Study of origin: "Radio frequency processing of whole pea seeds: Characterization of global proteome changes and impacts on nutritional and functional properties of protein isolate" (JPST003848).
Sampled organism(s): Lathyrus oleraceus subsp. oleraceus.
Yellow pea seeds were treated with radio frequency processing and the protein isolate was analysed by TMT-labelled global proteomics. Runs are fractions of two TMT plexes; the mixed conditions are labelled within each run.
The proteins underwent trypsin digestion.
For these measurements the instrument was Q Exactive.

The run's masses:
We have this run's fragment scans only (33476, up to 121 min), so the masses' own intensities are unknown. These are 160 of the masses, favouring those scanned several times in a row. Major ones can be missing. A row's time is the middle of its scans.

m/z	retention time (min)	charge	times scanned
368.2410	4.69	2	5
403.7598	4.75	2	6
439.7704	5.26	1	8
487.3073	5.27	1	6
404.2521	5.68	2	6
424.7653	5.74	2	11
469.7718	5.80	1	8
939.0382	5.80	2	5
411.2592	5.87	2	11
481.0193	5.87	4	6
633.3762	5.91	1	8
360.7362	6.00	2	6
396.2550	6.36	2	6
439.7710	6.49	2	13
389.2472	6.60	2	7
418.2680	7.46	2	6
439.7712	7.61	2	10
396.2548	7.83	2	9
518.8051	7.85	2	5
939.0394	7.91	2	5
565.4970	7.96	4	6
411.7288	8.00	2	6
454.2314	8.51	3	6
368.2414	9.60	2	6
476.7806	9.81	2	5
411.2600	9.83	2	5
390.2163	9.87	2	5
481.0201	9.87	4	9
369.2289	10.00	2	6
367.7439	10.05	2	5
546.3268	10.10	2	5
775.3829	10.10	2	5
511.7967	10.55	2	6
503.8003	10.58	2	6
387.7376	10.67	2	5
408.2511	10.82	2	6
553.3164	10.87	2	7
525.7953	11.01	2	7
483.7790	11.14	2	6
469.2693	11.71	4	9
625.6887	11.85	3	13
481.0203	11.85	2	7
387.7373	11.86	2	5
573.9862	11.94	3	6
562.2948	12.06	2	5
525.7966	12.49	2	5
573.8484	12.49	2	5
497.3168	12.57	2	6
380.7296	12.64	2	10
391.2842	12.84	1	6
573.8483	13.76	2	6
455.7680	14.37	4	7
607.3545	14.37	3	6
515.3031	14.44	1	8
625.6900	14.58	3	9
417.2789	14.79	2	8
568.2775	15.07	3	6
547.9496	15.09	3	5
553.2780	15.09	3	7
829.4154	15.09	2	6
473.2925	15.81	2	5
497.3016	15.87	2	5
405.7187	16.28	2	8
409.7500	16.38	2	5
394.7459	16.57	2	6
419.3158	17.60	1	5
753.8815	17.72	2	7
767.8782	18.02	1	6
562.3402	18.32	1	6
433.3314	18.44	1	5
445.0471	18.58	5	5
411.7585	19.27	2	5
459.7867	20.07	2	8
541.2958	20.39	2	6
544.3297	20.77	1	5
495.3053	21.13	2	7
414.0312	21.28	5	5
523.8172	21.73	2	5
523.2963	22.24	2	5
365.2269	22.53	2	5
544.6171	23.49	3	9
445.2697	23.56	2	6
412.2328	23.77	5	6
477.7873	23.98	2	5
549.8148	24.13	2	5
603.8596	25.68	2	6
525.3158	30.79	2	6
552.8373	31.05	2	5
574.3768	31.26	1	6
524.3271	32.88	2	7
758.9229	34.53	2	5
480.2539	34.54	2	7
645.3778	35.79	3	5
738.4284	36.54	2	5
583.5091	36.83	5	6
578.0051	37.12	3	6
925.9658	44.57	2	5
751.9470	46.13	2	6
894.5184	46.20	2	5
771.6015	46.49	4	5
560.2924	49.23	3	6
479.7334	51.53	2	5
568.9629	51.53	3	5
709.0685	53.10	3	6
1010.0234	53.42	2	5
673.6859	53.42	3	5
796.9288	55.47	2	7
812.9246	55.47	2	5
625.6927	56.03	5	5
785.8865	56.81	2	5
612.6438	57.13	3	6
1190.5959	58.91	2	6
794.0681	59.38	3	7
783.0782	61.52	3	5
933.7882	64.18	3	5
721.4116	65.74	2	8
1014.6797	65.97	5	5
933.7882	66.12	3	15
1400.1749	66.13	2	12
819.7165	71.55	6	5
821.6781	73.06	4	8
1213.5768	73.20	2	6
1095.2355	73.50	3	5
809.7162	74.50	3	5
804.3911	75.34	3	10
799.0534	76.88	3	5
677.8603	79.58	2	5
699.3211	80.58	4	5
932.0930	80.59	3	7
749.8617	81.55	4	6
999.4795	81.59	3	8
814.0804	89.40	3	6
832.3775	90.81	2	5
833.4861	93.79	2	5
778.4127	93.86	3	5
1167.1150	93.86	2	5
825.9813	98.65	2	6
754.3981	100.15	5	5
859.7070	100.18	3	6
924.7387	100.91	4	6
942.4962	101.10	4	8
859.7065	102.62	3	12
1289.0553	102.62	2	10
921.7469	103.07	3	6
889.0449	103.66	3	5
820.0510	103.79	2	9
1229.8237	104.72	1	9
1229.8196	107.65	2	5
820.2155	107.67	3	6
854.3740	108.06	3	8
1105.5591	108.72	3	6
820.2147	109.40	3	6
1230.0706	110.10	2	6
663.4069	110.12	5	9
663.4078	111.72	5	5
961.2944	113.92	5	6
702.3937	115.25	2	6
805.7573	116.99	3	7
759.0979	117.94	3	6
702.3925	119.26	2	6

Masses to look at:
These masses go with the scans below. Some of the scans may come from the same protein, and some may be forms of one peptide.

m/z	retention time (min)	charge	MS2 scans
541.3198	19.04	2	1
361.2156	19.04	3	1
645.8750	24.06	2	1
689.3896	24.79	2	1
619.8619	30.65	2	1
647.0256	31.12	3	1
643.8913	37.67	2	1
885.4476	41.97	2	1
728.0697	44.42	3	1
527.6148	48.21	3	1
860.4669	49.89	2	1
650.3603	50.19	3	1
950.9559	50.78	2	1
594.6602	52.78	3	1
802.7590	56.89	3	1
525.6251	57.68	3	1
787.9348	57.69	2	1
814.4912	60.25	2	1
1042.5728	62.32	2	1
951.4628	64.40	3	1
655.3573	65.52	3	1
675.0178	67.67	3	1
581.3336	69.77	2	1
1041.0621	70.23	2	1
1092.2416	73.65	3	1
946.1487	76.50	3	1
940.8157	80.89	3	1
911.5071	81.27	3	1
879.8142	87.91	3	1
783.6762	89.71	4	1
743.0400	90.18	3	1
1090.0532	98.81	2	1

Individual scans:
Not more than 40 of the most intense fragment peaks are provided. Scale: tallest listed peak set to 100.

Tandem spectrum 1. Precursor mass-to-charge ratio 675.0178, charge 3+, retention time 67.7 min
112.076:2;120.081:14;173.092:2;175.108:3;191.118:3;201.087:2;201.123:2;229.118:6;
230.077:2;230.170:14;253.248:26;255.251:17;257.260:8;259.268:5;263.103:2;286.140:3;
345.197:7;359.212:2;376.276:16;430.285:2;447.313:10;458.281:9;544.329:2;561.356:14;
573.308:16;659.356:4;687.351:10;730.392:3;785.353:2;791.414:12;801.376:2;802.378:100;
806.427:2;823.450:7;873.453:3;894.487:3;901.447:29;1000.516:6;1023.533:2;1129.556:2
Likeliest peptide: unidentified

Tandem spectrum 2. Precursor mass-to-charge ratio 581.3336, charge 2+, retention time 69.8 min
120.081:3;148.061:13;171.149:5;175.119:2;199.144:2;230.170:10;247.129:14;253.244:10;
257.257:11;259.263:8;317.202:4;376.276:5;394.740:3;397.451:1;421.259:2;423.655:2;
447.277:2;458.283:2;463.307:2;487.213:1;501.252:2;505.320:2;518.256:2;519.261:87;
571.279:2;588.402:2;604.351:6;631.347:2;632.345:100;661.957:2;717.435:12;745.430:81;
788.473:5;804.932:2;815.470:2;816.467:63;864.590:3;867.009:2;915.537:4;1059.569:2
Likeliest peptide: [TMT6plex]-SSDLLAVVE
Confidence: high
What each peak is:
y1 148.061
VV-CO internal 171.149
VV internal 199.144
whole tag 230.170
y2 247.129
b1 317.202
b3-H2O 501.252
b3 519.261
a4 604.351
b4 632.345
a5 717.435
b5 745.430
a6 788.473
b6 816.467
b7 915.537

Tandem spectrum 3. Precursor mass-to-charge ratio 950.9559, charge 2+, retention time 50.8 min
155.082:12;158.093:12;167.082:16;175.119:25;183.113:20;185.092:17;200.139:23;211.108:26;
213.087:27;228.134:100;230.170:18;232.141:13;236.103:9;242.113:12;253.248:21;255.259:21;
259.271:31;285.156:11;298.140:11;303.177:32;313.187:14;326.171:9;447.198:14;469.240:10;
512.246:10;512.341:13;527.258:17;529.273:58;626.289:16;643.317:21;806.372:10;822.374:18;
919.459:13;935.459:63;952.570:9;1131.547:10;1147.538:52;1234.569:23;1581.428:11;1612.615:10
Likeliest peptide: no confident match

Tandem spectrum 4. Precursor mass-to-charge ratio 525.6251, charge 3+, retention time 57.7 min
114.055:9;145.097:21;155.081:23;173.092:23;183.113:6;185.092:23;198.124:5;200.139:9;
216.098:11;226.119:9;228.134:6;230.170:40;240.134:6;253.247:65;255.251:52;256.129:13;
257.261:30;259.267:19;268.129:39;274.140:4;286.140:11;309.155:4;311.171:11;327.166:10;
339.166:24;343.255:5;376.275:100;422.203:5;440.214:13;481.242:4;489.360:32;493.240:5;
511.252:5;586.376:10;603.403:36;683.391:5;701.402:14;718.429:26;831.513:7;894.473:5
Likeliest peptide: [Acetyl]-AATATATNLDNLK[TMT6plex]
Confidence: high
What each peak is:
b1 114.055
AT-CO internal 145.097
AT-H2O internal 155.081
AT internal 173.092
b2 185.092
NL-CO internal 200.139
TN internal 216.098
NL internal 228.134
whole tag 230.170
TAT-H2O internal 256.129
b3-H2O 268.129
TAT internal 274.140
b3 286.140
b4-H2O 339.166
y1 376.275
b5-H2O 440.214
y2 489.360
b6-H2O 511.252
y3-NH3 586.376
y3 603.403
y4-NH3 701.402
y4 718.429
y5 831.513

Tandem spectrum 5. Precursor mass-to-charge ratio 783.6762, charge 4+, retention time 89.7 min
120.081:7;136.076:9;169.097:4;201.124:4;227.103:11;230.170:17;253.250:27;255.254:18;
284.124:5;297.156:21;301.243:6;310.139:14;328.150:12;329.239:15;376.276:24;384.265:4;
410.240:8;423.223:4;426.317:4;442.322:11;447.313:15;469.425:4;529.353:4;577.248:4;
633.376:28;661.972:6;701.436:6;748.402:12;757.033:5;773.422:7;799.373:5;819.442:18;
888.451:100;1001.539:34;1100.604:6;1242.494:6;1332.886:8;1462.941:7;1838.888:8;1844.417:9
Likeliest peptide: [TMT6plex]-VISEDDIVPETIPAQLYSIADGEAK[TMT6plex]
Confidence: high
What each peak is:
immonium Y 136.076
PA internal 169.097
IS internal 201.124
PE internal 227.103
whole tag 230.170
PAQ internal 297.156
a1 301.243
PET-H2O internal 310.139
PET internal 328.150
b1 329.239
y1 376.276
IPAQ internal 410.240
b2 442.322
y2 447.313
b3 529.353
y4 633.376
y5 748.402
b5 773.422
y6 819.442
b6 888.451
b7 1001.539
b8 1100.604

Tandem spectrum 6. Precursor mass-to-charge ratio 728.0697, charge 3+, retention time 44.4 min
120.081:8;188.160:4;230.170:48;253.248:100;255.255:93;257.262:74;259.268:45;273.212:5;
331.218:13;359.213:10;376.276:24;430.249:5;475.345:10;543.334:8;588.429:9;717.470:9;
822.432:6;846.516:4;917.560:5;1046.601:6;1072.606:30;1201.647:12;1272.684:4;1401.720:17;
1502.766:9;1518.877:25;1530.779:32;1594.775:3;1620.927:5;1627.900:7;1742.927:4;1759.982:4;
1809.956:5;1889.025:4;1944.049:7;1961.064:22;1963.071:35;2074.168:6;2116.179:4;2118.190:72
Likeliest peptide: [TMT6plex]-EGM[Oxidation]TK[TMT6plex]DEAEELVK[TMT6plex]
Confidence: fairly high
What each peak is:
whole tag 230.170
a1 331.218
b1 359.213
y1 376.276
y2 475.345
y3 588.429
y4 717.470
y5 846.516
y6 917.560
y7 1046.601
b6-CH4SO 1072.606
b7-CH4SO 1201.647
b8-CH4SO 1272.684
b9-CH4SO 1401.720
y9 1518.877
b10-CH4SO 1530.779
b10 1594.775
b12-CH4SO 1742.927
y12-CH4SO 1759.982

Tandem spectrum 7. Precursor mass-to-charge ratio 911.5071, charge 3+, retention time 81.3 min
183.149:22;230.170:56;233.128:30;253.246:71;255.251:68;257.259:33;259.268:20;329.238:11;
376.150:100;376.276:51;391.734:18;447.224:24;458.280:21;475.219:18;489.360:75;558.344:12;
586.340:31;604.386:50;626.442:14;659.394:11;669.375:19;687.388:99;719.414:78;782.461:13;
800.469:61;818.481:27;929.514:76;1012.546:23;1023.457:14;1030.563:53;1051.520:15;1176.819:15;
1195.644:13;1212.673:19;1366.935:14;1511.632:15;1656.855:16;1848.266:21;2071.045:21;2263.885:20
Likeliest peptide: [TMT6plex]-VEGATLETVTPIPYDVVN[Deamidated]DLK[TMT6plex]
Confidence: high
What each peak is:
whole tag 230.170
b1 329.238
PYD internal 376.150
y1 376.276
b2 458.280
PYDV internal 475.219
y2 489.360
a4 558.344
b4 586.340
y3 604.386
a5 659.394
b5-H2O 669.375
b5 687.388
y4 719.414
b6-H2O 782.461
b6 800.469
y5 818.481
b7 929.514
b8-H2O 1012.546
b8 1030.563
y8 1195.644
b10-H2O 1212.673

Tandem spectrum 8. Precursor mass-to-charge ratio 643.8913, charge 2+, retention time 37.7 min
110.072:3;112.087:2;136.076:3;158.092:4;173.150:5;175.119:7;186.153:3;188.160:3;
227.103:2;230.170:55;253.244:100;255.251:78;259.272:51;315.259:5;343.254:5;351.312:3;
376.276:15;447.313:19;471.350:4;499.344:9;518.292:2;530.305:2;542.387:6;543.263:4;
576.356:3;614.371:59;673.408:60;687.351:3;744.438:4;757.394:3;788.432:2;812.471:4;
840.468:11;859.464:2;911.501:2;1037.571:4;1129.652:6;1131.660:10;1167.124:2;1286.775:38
Likeliest peptide: [TMT6plex]-LDRPEAK[TMT6plex]
Confidence: medium
What each peak is:
immonium R-NH3 112.087
whole tag 230.170
a1 315.259
b1 343.254
y1 376.276
y2 447.313
y3 576.356
y4 673.408
p 1286.775

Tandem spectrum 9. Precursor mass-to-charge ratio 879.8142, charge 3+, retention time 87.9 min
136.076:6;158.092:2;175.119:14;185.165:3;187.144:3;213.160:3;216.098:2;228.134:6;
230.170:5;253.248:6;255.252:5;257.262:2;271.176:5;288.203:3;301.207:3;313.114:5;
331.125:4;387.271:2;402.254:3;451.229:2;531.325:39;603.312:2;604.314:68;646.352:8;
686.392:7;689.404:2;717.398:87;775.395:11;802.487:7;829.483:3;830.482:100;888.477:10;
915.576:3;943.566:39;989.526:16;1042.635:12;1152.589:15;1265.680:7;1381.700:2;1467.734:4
Likeliest peptide: [TMT6plex]-ATSDLLLVQSDLYTLEDGSVIR
Confidence: high
What each peak is:
immonium Y 136.076
y1-NH3 158.092
y1 175.119
LV-CO internal 185.165
LV internal 213.160
QS internal 216.098
VQ internal 228.134
whole tag 230.170
y2-NH3 271.176
y2 288.203
b1 301.207
QSD-H2O internal 313.114
QSD internal 331.125
y3 387.271
b2 402.254
y5 531.325
b4 604.314
y6 646.352
a5 689.404
b5 717.398
y7 775.395
a6 802.487
b6 830.482
y8 888.477
a7 915.576
b7 943.566
y9 989.526
b8 1042.635
y10 1152.589
y11 1265.680
y13 1467.734

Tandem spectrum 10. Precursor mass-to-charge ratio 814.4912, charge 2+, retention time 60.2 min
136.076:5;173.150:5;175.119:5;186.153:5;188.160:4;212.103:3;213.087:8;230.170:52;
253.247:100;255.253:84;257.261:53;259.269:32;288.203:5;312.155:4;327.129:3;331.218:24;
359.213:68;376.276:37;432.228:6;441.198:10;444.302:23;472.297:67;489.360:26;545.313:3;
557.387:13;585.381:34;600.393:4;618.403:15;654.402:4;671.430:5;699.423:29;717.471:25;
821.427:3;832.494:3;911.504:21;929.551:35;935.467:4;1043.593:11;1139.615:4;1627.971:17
Likeliest peptide: [TMT6plex]-ELINPDVEIK[TMT6plex]
Confidence: high
What each peak is:
NP internal 212.103
PD internal 213.087
whole tag 230.170
PDV internal 312.155
NPD internal 327.129
a1 331.218
b1 359.213
y1 376.276
PDVE internal 441.198
a2 444.302
b2 472.297
y2 489.360
a3 557.387
b3 585.381
y3-H2O 600.393
y3 618.403
a4 671.430
b4 699.423
y4 717.471
y5 832.494
b6 911.504
y6 929.551
y7 1043.593
b8 1139.615
p 1627.971

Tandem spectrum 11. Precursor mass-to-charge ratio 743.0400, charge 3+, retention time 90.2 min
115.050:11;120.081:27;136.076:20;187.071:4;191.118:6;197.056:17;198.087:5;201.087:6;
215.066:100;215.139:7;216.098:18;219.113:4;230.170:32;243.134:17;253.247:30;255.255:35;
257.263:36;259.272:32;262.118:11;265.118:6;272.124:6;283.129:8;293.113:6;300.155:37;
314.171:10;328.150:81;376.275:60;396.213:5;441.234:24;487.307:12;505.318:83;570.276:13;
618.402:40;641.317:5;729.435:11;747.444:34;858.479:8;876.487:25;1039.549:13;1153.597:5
Likeliest peptide: not identified

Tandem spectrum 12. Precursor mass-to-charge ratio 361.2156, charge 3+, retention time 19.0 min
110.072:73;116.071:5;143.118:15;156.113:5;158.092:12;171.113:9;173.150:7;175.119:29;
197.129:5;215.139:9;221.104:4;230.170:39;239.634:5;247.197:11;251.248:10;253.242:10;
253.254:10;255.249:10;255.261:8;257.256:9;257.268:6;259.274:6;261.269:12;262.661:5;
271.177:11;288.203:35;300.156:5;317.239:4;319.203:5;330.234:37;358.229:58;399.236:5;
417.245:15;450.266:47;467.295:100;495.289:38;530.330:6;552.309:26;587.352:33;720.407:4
Likeliest peptide: [TMT6plex]-QHGIEIR
Confidence: high
What each peak is:
immonium H 110.072
GI-CO internal 143.118
y1-NH3 158.092
GI internal 171.113
y1 175.119
whole tag 230.170
b2-NH3^2 239.634
y2-NH3 271.177
y2 288.203
GIE internal 300.156
a1 330.234
b1 358.229
y3-H2O 399.236
y3 417.245
a2 467.295
b2 495.289
y4 530.330
b3 552.309
y5 587.352

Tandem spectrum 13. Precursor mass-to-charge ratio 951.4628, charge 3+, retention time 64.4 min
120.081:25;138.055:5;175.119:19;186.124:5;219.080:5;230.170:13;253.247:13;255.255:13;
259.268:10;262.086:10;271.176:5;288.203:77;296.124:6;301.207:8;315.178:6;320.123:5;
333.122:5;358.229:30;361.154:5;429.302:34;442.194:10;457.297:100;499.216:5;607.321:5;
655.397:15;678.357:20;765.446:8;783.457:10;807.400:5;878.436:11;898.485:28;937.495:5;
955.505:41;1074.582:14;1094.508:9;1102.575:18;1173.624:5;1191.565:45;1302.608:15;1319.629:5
Likeliest peptide: [TMT6plex]-AGVPTQDGFAM[Oxidation]NVQPSEAEAGFDLR
Confidence: high
What each peak is:
immonium F 120.081
y1 175.119
AM[Oxidation] internal 219.080
whole tag 230.170
M[Oxidation]N internal 262.086
y2-NH3 271.176
y2 288.203
b1 301.207
DGF internal 320.123
AM[Oxidation]N internal 333.122
b2 358.229
M[Oxidation]NV internal 361.154
a3 429.302
PTQD internal 442.194
b3 457.297
PTQDG internal 499.216
y5 607.321
b5 655.397
y6 678.357
b6-H2O 765.446
b6 783.457
y7 807.400
y8 878.436
b7 898.485
b8-H2O 937.495
b8 955.505
a9 1074.582
y10 1094.508
b9 1102.575
y11 1191.565
y12-NH3 1302.608
y12 1319.629

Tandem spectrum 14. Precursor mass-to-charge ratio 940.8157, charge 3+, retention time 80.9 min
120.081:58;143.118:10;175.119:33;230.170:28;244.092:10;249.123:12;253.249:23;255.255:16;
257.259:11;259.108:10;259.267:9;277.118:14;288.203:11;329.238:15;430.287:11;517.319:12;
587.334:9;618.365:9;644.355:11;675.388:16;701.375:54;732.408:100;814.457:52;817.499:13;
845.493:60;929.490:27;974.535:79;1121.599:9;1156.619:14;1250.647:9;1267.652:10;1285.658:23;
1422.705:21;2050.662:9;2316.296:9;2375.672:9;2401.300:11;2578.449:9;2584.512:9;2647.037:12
Likeliest peptide: [TMT6plex]-VTSTGGIEFEDGIENIDIGGPAMIR
Confidence: high
What each peak is:
immonium F 120.081
y1 175.119
whole tag 230.170
EN internal 244.092
EF-CO internal 249.123
EF-H2O internal 259.108
EF internal 277.118
y2 288.203
b1 329.238
b2 430.287
b3 517.319
y5 587.334
b4 618.365
y6 644.355
b5 675.388
y7 701.375
b6 732.408
y8 814.457
a7 817.499
b7 845.493
y9 929.490
b8 974.535
b9 1121.599
y11 1156.619
b10 1250.647
y12-H2O 1267.652
y12 1285.658
b12 1422.705

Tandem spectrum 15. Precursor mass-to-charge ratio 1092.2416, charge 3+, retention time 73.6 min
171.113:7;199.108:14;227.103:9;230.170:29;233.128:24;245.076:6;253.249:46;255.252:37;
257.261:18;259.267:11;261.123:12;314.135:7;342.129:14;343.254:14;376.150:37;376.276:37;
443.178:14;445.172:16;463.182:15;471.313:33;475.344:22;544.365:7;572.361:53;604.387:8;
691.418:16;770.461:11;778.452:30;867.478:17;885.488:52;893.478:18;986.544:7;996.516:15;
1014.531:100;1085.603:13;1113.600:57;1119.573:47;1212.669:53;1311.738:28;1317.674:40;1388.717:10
Likeliest peptide: [TMT6plex]-IQTPTDEVVVPYDSLAPTPEDSSEVK[TMT6plex]
Confidence: high
What each peak is:
TP-CO internal 171.113
TP internal 199.108
PE internal 227.103
whole tag 230.170
PY-CO internal 233.128
DE internal 245.076
PY internal 261.123
PTD internal 314.135
PED internal 342.129
b1 343.254
PYD internal 376.150
y1 376.276
PTDE internal 443.178
PYDS internal 463.182
b2 471.313
y2 475.344
a3 544.365
b3 572.361
y3 604.387
y4 691.418
b5 770.461
y5 778.452
b6-H2O 867.478
b6 885.488
y6 893.478
b7-H2O 996.516
b7 1014.531
a8 1085.603
b8 1113.600
y8 1119.573
b9 1212.669
b10 1311.738
y10 1317.674
y11 1388.717

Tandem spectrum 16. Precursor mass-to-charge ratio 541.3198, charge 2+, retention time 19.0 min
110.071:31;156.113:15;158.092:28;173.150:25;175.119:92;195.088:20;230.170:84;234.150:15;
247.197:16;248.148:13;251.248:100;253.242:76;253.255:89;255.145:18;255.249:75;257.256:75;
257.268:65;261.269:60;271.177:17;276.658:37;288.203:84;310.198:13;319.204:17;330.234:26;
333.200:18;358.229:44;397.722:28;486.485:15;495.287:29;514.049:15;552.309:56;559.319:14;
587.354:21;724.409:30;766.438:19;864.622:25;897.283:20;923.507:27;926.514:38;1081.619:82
Same neutral mass as scan 12, in a different charge state and at about the same time. Recurring here: scan 12's b1, b2, b3, y1, y2 and y5.
Likeliest peptide: [TMT6plex]-QHGIEIR
Confidence: high
What each peak is:
immonium H 110.071
y1-NH3 158.092
y1 175.119
whole tag 230.170
y2-NH3 271.177
y2 288.203
a1 330.234
b4^2 333.200
b1 358.229
b5^2 397.722
b2 495.287
b3 552.309
y5 587.354
y6 724.409

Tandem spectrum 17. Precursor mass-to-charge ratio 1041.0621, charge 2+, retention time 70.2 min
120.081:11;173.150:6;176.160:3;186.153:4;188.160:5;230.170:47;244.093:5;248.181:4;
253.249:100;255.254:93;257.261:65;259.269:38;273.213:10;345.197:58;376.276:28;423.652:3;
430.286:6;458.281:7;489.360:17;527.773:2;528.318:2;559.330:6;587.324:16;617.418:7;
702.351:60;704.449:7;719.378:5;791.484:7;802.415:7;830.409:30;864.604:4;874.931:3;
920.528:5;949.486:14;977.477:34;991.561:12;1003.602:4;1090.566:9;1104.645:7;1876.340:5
Likeliest peptide: [TMT6plex]-DIEDQFLAESSQLK[TMT6plex]
Confidence: high
What each peak is:
immonium F 120.081
whole tag 230.170
DQ internal 244.093
b1 345.197
y1 376.276
a2 430.286
b2 458.281
y2 489.360
a3 559.330
b3 587.324
y3 617.418
b4 702.351
y4 704.449
y5 791.484
a5 802.415
b5 830.409
y6 920.528
a6 949.486
b6 977.477
y7 991.561
b7 1090.566
y8 1104.645

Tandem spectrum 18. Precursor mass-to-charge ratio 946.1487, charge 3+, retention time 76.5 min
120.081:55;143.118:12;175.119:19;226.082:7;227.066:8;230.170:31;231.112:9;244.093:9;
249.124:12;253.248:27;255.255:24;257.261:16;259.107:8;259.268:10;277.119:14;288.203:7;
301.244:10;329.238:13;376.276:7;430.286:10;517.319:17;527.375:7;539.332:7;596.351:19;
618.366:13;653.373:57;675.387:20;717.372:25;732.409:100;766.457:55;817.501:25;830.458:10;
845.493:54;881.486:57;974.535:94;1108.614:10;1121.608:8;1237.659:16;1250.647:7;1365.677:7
Compared with scan 14, this peptide measures about 16.00 Da heavier. Shared peaks include scan 14's b5, b6, b7, b8, b9, b10, y1 and y2. Moved by the same mass: scan 14's y7 to 717.372, y8 to 830.458.
Likeliest peptide: [TMT6plex]-VTSTGGIEFEDGIENIDIGGPAM[Oxidation]IR
Confidence: high
What each peak is:
immonium F 120.081
y1 175.119
EN-H2O internal 226.082
whole tag 230.170
EN internal 244.093
EF-CO internal 249.124
EF-H2O internal 259.107
EF internal 277.119
y2 288.203
a1 301.244
b1 329.238
b2 430.286
b3 517.319
y5-CH4SO 539.332
y6-CH4SO 596.351
b4 618.366
y7-CH4SO 653.373
b5 675.387
y7 717.372
b6 732.409
y8-CH4SO 766.457
a7 817.501
y8 830.458
b7 845.493
y9-CH4SO 881.486
b8 974.535
y11-CH4SO 1108.614
b9 1121.608
y12-CH4SO 1237.659
b10 1250.647
b11 1365.677

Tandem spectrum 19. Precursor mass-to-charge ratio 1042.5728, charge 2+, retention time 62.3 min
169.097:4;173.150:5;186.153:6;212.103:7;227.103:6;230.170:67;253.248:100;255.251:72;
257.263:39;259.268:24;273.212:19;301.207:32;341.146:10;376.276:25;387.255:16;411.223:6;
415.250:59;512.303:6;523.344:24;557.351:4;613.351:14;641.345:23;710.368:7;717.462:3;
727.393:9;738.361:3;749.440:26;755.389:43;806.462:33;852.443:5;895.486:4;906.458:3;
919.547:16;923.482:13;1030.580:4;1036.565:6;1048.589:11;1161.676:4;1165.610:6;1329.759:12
Likeliest peptide: [TMT6plex]-ANPENPAIELGPEFK[TMT6plex]
Confidence: high
What each peak is:
PA internal 169.097
NP internal 212.103
PE internal 227.103
whole tag 230.170
a1 273.212
b1 301.207
NPE internal 341.146
y1 376.276
a2 387.255
PAIE internal 411.223
b2 415.250
b3 512.303
y2 523.344
a4 613.351
b4 641.345
a5 727.393
b5-NH3 738.361
y4 749.440
b5 755.389
y5 806.462
b6 852.443
a7 895.486
b7-NH3 906.458
y6 919.547
b7 923.482
y7-H2O 1030.580
b8 1036.565
y7 1048.589
y8 1161.676
b9 1165.610
y10 1329.759

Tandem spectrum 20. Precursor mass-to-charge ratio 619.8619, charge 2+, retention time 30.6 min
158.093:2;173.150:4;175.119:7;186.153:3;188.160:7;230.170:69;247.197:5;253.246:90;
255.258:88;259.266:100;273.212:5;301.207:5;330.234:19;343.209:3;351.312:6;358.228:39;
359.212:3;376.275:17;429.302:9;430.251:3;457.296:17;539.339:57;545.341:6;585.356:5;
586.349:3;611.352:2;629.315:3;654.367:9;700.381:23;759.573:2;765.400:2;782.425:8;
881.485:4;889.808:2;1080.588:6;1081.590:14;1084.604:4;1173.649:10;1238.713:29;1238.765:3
Likeliest peptide: [TMT6plex]-GANLDYK[TMT6plex]
Confidence: very low
What each peak is:
whole tag 230.170
a2 330.234
b2 358.228
y1 376.275
y2 539.339
b4 585.356
p-NH3^2 611.352
y3 654.367
b5 700.381
y5 881.485
p 1238.713

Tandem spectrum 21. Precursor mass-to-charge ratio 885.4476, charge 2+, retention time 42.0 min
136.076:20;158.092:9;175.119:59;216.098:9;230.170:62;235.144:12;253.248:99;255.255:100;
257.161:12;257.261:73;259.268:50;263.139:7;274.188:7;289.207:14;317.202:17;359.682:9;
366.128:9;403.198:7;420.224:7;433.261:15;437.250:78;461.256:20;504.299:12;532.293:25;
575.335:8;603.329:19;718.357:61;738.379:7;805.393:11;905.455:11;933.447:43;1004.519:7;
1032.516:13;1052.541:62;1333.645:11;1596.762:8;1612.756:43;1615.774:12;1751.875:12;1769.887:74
Likeliest peptide: [TMT6plex]-SGSAADSQVVSDYVR
Confidence: high
What each peak is:
immonium Y 136.076
y1-NH3 158.092
y1 175.119
SQ internal 216.098
whole tag 230.170
YV-CO internal 235.144
y2-NH3 257.161
YV internal 263.139
y2 274.188
a1 289.207
b1 317.202
SDY internal 366.128
y3-NH3 420.224
a3 433.261
y3 437.250
b3 461.256
a4 504.299
b4 532.293
a5 575.335
b5 603.329
b6 718.357
y6 738.379
b7 805.393
a8 905.455
b8 933.447
a9 1004.519
b9 1032.516
y9 1052.541
b12 1333.645
p 1769.887

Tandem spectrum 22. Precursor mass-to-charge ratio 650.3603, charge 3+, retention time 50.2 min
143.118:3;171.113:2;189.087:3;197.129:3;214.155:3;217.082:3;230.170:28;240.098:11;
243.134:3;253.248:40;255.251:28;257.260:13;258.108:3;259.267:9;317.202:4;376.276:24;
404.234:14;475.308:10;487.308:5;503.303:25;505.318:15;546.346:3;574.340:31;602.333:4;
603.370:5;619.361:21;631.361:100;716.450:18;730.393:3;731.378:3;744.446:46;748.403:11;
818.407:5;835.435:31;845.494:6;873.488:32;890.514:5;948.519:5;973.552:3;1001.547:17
Likeliest peptide: [TMT6plex]-SSVAGLEQISENEK[TMT6plex]
Confidence: high
What each peak is:
VA-CO internal 143.118
VA internal 171.113
SE-CO internal 189.087
SE internal 217.082
whole tag 230.170
EQ-H2O internal 240.098
LE internal 243.134
EQ internal 258.108
b1 317.202
y1 376.276
b2 404.234
a3 475.308
y2-H2O 487.308
b3 503.303
y2 505.318
a4 546.346
b4 574.340
y3-NH3 602.333
a5 603.370
y3 619.361
b5 631.361
a6 716.450
y4-H2O 730.393
y4-NH3 731.378
b6 744.446
y4 748.403
y5-NH3 818.407
y5 835.435
a7 845.494
b7 873.488
y6 948.519
a8 973.552
b8 1001.547

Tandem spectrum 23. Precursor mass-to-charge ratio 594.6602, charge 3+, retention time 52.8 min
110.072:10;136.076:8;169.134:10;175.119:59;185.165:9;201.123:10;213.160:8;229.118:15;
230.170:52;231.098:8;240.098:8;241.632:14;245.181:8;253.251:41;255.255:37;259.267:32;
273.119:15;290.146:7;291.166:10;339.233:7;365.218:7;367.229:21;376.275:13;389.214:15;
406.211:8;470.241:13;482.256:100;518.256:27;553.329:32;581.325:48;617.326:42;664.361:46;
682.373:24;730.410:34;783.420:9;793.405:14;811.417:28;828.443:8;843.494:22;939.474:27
Likeliest peptide: [TMT6plex]-HDVTEQLLVEVDR
Confidence: high
What each peak is:
immonium H 110.072
y1 175.119
LV-CO internal 185.165
VT internal 201.123
LV internal 213.160
VE internal 229.118
whole tag 230.170
TE internal 231.098
b2^2 241.632
y2-NH3 273.119
y2 290.146
b3^2 291.166
a1 339.233
b1 367.229
y3 389.214
b5^2 406.211
b6^2 470.241
b2 482.256
y4 518.256
a3 553.329
b3 581.325
y5 617.326
b4-H2O 664.361
b4 682.373
y6 730.410
a5 783.420
b5-H2O 793.405
b5 811.417
y7 843.494
b6 939.474

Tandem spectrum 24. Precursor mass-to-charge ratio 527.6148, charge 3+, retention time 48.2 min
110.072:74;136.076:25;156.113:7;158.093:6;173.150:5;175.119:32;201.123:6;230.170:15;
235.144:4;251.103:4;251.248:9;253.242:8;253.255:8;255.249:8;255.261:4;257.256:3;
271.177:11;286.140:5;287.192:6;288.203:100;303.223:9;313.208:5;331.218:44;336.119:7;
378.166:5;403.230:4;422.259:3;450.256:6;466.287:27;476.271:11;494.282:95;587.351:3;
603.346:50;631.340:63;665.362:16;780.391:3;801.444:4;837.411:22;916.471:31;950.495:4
Likeliest peptide: [TMT6plex]-TYHIGDYVDIR
Confidence: high
What each peak is:
immonium H 110.072
immonium Y 136.076
y1-NH3 158.093
y1 175.119
whole tag 230.170
y2-NH3 271.177
IGD internal 286.140
y2 288.203
a1 303.223
b1 331.218
GDY internal 336.119
DYV internal 378.166
y3 403.230
a2 466.287
b2-H2O 476.271
b2 494.282
a3 603.346
b3 631.340
y5 665.362
y6 780.391
b5 801.444
y7 837.411
b6 916.471
y8 950.495

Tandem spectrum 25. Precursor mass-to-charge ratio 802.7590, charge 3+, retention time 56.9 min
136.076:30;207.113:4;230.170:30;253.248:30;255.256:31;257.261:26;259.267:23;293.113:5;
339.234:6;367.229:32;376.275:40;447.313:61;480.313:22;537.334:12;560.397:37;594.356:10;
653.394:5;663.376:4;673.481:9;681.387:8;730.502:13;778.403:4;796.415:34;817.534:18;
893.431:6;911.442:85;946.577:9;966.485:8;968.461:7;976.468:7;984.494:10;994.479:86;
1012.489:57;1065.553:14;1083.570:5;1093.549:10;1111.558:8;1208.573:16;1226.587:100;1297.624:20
Likeliest peptide: [TMT6plex]-HIGGSDDTVDAYESGLLAK[TMT6plex]
Confidence: high
What each peak is:
immonium Y 136.076
whole tag 230.170
YE internal 293.113
a1 339.234
b1 367.229
y1 376.275
y2 447.313
b2 480.313
b3 537.334
y3 560.397
b4 594.356
a5 653.394
b5-H2O 663.376
y4 673.481
b5 681.387
y5 730.502
b6-H2O 778.403
b6 796.415
y6 817.534
b7-H2O 893.431
b7 911.442
y7 946.577
a8 984.494
b8-H2O 994.479
b8 1012.489
a9 1083.570
b9-H2O 1093.549
b9 1111.558
b10-H2O 1208.573
b10 1226.587
b11 1297.624

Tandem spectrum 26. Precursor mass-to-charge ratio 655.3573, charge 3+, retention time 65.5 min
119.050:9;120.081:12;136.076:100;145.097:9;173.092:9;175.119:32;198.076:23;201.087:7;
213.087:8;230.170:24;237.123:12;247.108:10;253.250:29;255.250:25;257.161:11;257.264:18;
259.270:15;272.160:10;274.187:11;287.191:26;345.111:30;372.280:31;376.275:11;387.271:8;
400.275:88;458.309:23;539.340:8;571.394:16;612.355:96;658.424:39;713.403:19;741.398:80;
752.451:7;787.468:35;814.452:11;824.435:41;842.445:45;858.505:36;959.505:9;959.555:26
Likeliest peptide: [TMT6plex]-GLPDETYTAESIALVR
Confidence: high
What each peak is:
immonium Y 136.076
TA-CO internal 145.097
TA internal 173.092
y1 175.119
AE internal 201.087
PD internal 213.087
whole tag 230.170
y2-NH3 257.161
SIA internal 272.160
y2 274.187
b1 287.191
a2 372.280
y3 387.271
b2 400.275
y4 458.309
y5 571.394
b4 612.355
y6 658.424
a5 713.403
b5 741.398
y7 787.468
a6 814.452
b6-H2O 824.435
b6 842.445
y8 858.505
y9 959.555

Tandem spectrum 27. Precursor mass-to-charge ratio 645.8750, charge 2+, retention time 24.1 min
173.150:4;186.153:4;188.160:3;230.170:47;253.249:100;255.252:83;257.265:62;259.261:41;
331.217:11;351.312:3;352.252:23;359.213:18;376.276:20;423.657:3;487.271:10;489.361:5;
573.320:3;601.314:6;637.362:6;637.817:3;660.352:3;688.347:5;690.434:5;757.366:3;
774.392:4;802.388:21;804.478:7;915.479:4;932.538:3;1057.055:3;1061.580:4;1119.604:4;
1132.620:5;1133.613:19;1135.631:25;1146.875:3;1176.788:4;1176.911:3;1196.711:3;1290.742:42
Likeliest peptide: [TMT6plex]-EQNSNIK[TMT6plex]
Confidence: high
What each peak is:
whole tag 230.170
a1 331.217
b1 359.213
y1 376.276
b2 487.271
y2 489.361
a3 573.320
b3 601.314
p-NH3^2 637.362
a4 660.352
b4 688.347
y4 690.434
a5 774.392
b5 802.388
y5 804.478
b6 915.479
y6 932.538
p 1290.742

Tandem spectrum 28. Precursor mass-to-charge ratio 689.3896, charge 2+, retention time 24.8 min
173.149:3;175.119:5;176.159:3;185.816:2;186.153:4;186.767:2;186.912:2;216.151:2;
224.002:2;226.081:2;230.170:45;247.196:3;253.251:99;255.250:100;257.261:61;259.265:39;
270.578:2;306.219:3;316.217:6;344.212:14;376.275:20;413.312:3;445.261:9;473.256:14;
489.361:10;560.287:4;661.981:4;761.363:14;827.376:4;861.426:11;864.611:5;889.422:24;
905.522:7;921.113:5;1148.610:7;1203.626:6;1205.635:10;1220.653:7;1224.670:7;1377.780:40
Likeliest peptide: [TMT6plex]-NESSNQIK[TMT6plex]
Confidence: fairly high
What each peak is:
whole tag 230.170
a1 316.217
b1 344.212
y1 376.275
a2 445.261
b2 473.256
y2 489.361
b3 560.287
b5 761.363
a6 861.426
b6 889.422
y6 905.522
p 1377.780

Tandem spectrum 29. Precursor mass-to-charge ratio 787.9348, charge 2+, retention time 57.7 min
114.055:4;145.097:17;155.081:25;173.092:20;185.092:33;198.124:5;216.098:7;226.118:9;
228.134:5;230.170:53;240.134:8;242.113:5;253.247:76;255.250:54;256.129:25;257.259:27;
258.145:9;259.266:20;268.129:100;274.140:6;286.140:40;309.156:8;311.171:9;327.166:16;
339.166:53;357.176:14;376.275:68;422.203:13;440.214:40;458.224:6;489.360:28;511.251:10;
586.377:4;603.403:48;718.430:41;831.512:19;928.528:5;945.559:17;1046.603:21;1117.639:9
Same neutral mass as scan 4, in a different charge state and at about the same time. The peaks in common include scan 4's b1, b2, b3, y1, y2, y3, y4 and y5.
Likeliest peptide: [Acetyl]-AATATATNLDNLK[TMT6plex]
Confidence: high
What each peak is:
b1 114.055
AT-CO internal 145.097
AT-H2O internal 155.081
AT internal 173.092
b2 185.092
TN internal 216.098
NL internal 228.134
whole tag 230.170
TAT-H2O internal 256.129
a3 258.145
b3-H2O 268.129
TAT internal 274.140
b3 286.140
b4-H2O 339.166
b4 357.176
y1 376.275
b5-H2O 440.214
b5 458.224
y2 489.360
b6-H2O 511.251
y3-NH3 586.377
y3 603.403
y4 718.430
y5 831.512
y6-NH3 928.528
y6 945.559
y7 1046.603
y8 1117.639

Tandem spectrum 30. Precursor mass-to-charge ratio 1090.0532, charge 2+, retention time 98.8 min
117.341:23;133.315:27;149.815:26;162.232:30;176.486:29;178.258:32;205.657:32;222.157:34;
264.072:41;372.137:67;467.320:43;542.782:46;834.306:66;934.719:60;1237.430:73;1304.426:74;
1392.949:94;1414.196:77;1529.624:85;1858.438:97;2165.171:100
Likeliest peptide: no peptide assigned

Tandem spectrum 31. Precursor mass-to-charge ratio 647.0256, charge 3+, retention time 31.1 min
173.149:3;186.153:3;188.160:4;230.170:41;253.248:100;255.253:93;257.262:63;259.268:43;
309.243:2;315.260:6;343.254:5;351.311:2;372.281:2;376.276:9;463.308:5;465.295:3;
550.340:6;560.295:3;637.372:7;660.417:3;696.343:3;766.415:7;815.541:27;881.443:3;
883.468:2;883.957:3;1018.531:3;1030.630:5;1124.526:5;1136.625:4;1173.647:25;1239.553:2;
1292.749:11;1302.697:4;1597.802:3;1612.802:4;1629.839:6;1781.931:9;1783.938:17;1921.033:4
Likeliest peptide: [TMT6plex]-LK[TMT6plex]DNEDESSSK[TMT6plex]
Confidence: high
What each peak is:
whole tag 230.170
a1 315.260
b1 343.254
y1 376.276
y2 463.308
b4^2 465.295
y3 550.340
y4 637.372
y5 766.415
b3 815.541
y6 881.443
y8 1124.526
b6 1173.647
y9 1239.553
b7 1302.697

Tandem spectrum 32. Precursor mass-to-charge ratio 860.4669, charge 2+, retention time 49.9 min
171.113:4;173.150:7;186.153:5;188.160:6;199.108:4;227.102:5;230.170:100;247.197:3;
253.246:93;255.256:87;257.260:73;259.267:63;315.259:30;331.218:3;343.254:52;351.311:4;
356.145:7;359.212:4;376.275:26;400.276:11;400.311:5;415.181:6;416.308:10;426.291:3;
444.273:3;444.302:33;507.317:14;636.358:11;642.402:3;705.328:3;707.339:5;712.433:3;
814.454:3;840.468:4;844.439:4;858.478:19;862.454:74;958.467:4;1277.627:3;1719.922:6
Likeliest peptide: [TMT6plex]-LTPTTDPEEMK[TMT6plex]
Confidence: high
What each peak is:
whole tag 230.170
a1 315.259
b1 343.254
PEE internal 356.145
y1 376.275
PTTD internal 415.181
a2 416.308
b2-H2O 426.291
b2 444.302
y2 507.317
y3 636.358
b4 642.402
b6-H2O 840.468
y5-H2O 844.439
b6 858.478
y5 862.454
p 1719.922

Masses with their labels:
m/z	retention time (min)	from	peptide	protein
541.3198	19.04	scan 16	[TMT6plex]-QHGIEIR	UDP-glucuronate decarboxylase (A0A9D4X711)
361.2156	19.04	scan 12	[TMT6plex]-QHGIEIR	UDP-glucuronate decarboxylase (A0A9D4X711)
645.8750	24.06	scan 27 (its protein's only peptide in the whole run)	[TMT6plex]-EQNSNIK[TMT6plex]	Cysteine synthase (A0A9D5AYL8) (rests on one peptide)
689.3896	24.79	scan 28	[TMT6plex]-NESSNQIK[TMT6plex]	NAB domain-containing protein (A0A9D4VIP6)
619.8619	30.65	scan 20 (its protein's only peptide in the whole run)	[TMT6plex]-GANLDYK[TMT6plex] (only a guess)	Formin-like protein (A0A9D5AS81), if the peptide is right (rests on one peptide)
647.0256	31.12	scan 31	[TMT6plex]-LK[TMT6plex]DNEDESSSK[TMT6plex]	NAB domain-containing protein (A0A9D4VIP6)
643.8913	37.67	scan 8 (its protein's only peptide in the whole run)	[TMT6plex]-LDRPEAK[TMT6plex] (uncertain)	Enoyl-CoA hydratase 2, mitochondrial (A0A9D4XCK5), if the peptide is right (rests on one peptide)
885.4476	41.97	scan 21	[TMT6plex]-SGSAADSQVVSDYVR	Proteasome subunit beta (A0A9D4WIJ8)
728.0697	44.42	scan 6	[TMT6plex]-EGM[Oxidation]TK[TMT6plex]DEAEELVK[TMT6plex]	Proteasome subunit beta (A0A9D4WIJ8)
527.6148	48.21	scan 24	[TMT6plex]-TYHIGDYVDIR	60S ribosomal protein L21-2 (A0A9D4XPN1)
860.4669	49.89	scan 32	[TMT6plex]-LTPTTDPEEMK[TMT6plex]	N-acyl-aliphatic-L-amino acid amidohydrolase (A0A9D4YAH0)
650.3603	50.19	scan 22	[TMT6plex]-SSVAGLEQISENEK[TMT6plex]	UTP--glucose-1-phosphate uridylyltransferase (A0A9D4Y9Y0)
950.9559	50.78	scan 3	unknown	-
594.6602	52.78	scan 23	[TMT6plex]-HDVTEQLLVEVDR	UDP-glucuronate decarboxylase (A0A9D4X711)
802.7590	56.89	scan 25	[TMT6plex]-HIGGSDDTVDAYESGLLAK[TMT6plex]	Glutaredoxin-C4 (A0A9D5GYG8)
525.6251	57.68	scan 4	[Acetyl]-AATATATNLDNLK[TMT6plex]	UTP--glucose-1-phosphate uridylyltransferase (A0A9D4Y9Y0)
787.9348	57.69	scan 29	[Acetyl]-AATATATNLDNLK[TMT6plex]	UTP--glucose-1-phosphate uridylyltransferase (A0A9D4Y9Y0)
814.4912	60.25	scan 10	[TMT6plex]-ELINPDVEIK[TMT6plex]	UDP-glucuronate decarboxylase (A0A9D4X711)
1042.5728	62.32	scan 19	[TMT6plex]-ANPENPAIELGPEFK[TMT6plex]	UTP--glucose-1-phosphate uridylyltransferase (A0A9D4Y9Y0)
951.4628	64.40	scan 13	[TMT6plex]-AGVPTQDGFAM[Oxidation]NVQPSEAEAGFDLR	N-acyl-aliphatic-L-amino acid amidohydrolase (A0A9D4YAH0)
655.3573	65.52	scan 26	[TMT6plex]-GLPDETYTAESIALVR	Villin-2 (A0A9D4XV13)
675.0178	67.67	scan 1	unknown	-
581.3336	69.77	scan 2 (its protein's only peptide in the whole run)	[TMT6plex]-SSDLLAVVE	Uncharacterized protein (A0A9D4XQH6) (rests on one peptide)
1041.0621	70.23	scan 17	[TMT6plex]-DIEDQFLAESSQLK[TMT6plex]	NAB domain-containing protein (A0A9D4VIP6)
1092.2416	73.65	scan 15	[TMT6plex]-IQTPTDEVVVPYDSLAPTPEDSSEVK[TMT6plex]	a variant or close relative of UTP--glucose-1-phosphate uridylyltransferase (A0A9D4Y9Y0)
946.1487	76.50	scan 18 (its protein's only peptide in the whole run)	[TMT6plex]-VTSTGGIEFEDGIENIDIGGPAM[Oxidation]IR	MGS-like domain-containing protein (A0A9D5AKZ2) (rests on one peptide)
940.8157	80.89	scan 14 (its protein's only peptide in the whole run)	[TMT6plex]-VTSTGGIEFEDGIENIDIGGPAMIR	MGS-like domain-containing protein (A0A9D5AKZ2) (rests on one peptide)
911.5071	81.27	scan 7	[TMT6plex]-VEGATLETVTPIPYDVVN[Deamidated]DLK[TMT6plex]	60S ribosomal protein L21-2 (A0A9D4XPN1)
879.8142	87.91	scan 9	[TMT6plex]-ATSDLLLVQSDLYTLEDGSVIR	UTP--glucose-1-phosphate uridylyltransferase (A0A9D4Y9Y0)
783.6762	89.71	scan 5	[TMT6plex]-VISEDDIVPETIPAQLYSIADGEAK[TMT6plex]	Villin-2 (A0A9D4XV13)
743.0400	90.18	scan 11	unknown	-
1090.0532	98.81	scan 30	unknown	-

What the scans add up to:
- Scans 4, 9, 15, 19, 22 and 29: 5 peptides of UTP--glucose-1-phosphate uridylyltransferase (KIW84_021447, A0A9D4Y9Y0) or of its close relatives.
- Scans 5 and 26: 2 peptides of Villin-2 (KIW84_032499, A0A9D4XV13). These scans cover residues 241-265 and 510-525 of its 981 residues.
- Scans 6 and 21: 2 peptides of Proteasome subunit beta (KIW84_050865, A0A9D4WIJ8). These scans cover residues 59-73 and 158-170 of its 232 residues.
- Scans 7 and 24: 2 peptides of 60S ribosomal protein L21-2 (KIW84_031083, A0A9D4XPN1). These scans cover residues 44-54 and 152-172 of its 175 residues.
- Scans 10, 12, 16 and 23: 3 peptides of UDP-glucuronate decarboxylase (KIW84_057832, A0A9D4X711). These scans cover residues 88-100, 193-199 and 285-294 of its 346 residues.
- Scans 13 and 32: 2 peptides of N-acyl-aliphatic-L-amino acid amidohydrolase (KIW84_022447, A0A9D4YAH0). These scans cover residues 301-336 of its 462 residues.
- Scans 17, 28 and 31: 3 peptides of NAB domain-containing protein (KIW84_070753, A0A9D4VIP6). These scans cover residues 459-472, 558-565 and 917-927 of its 1613 residues.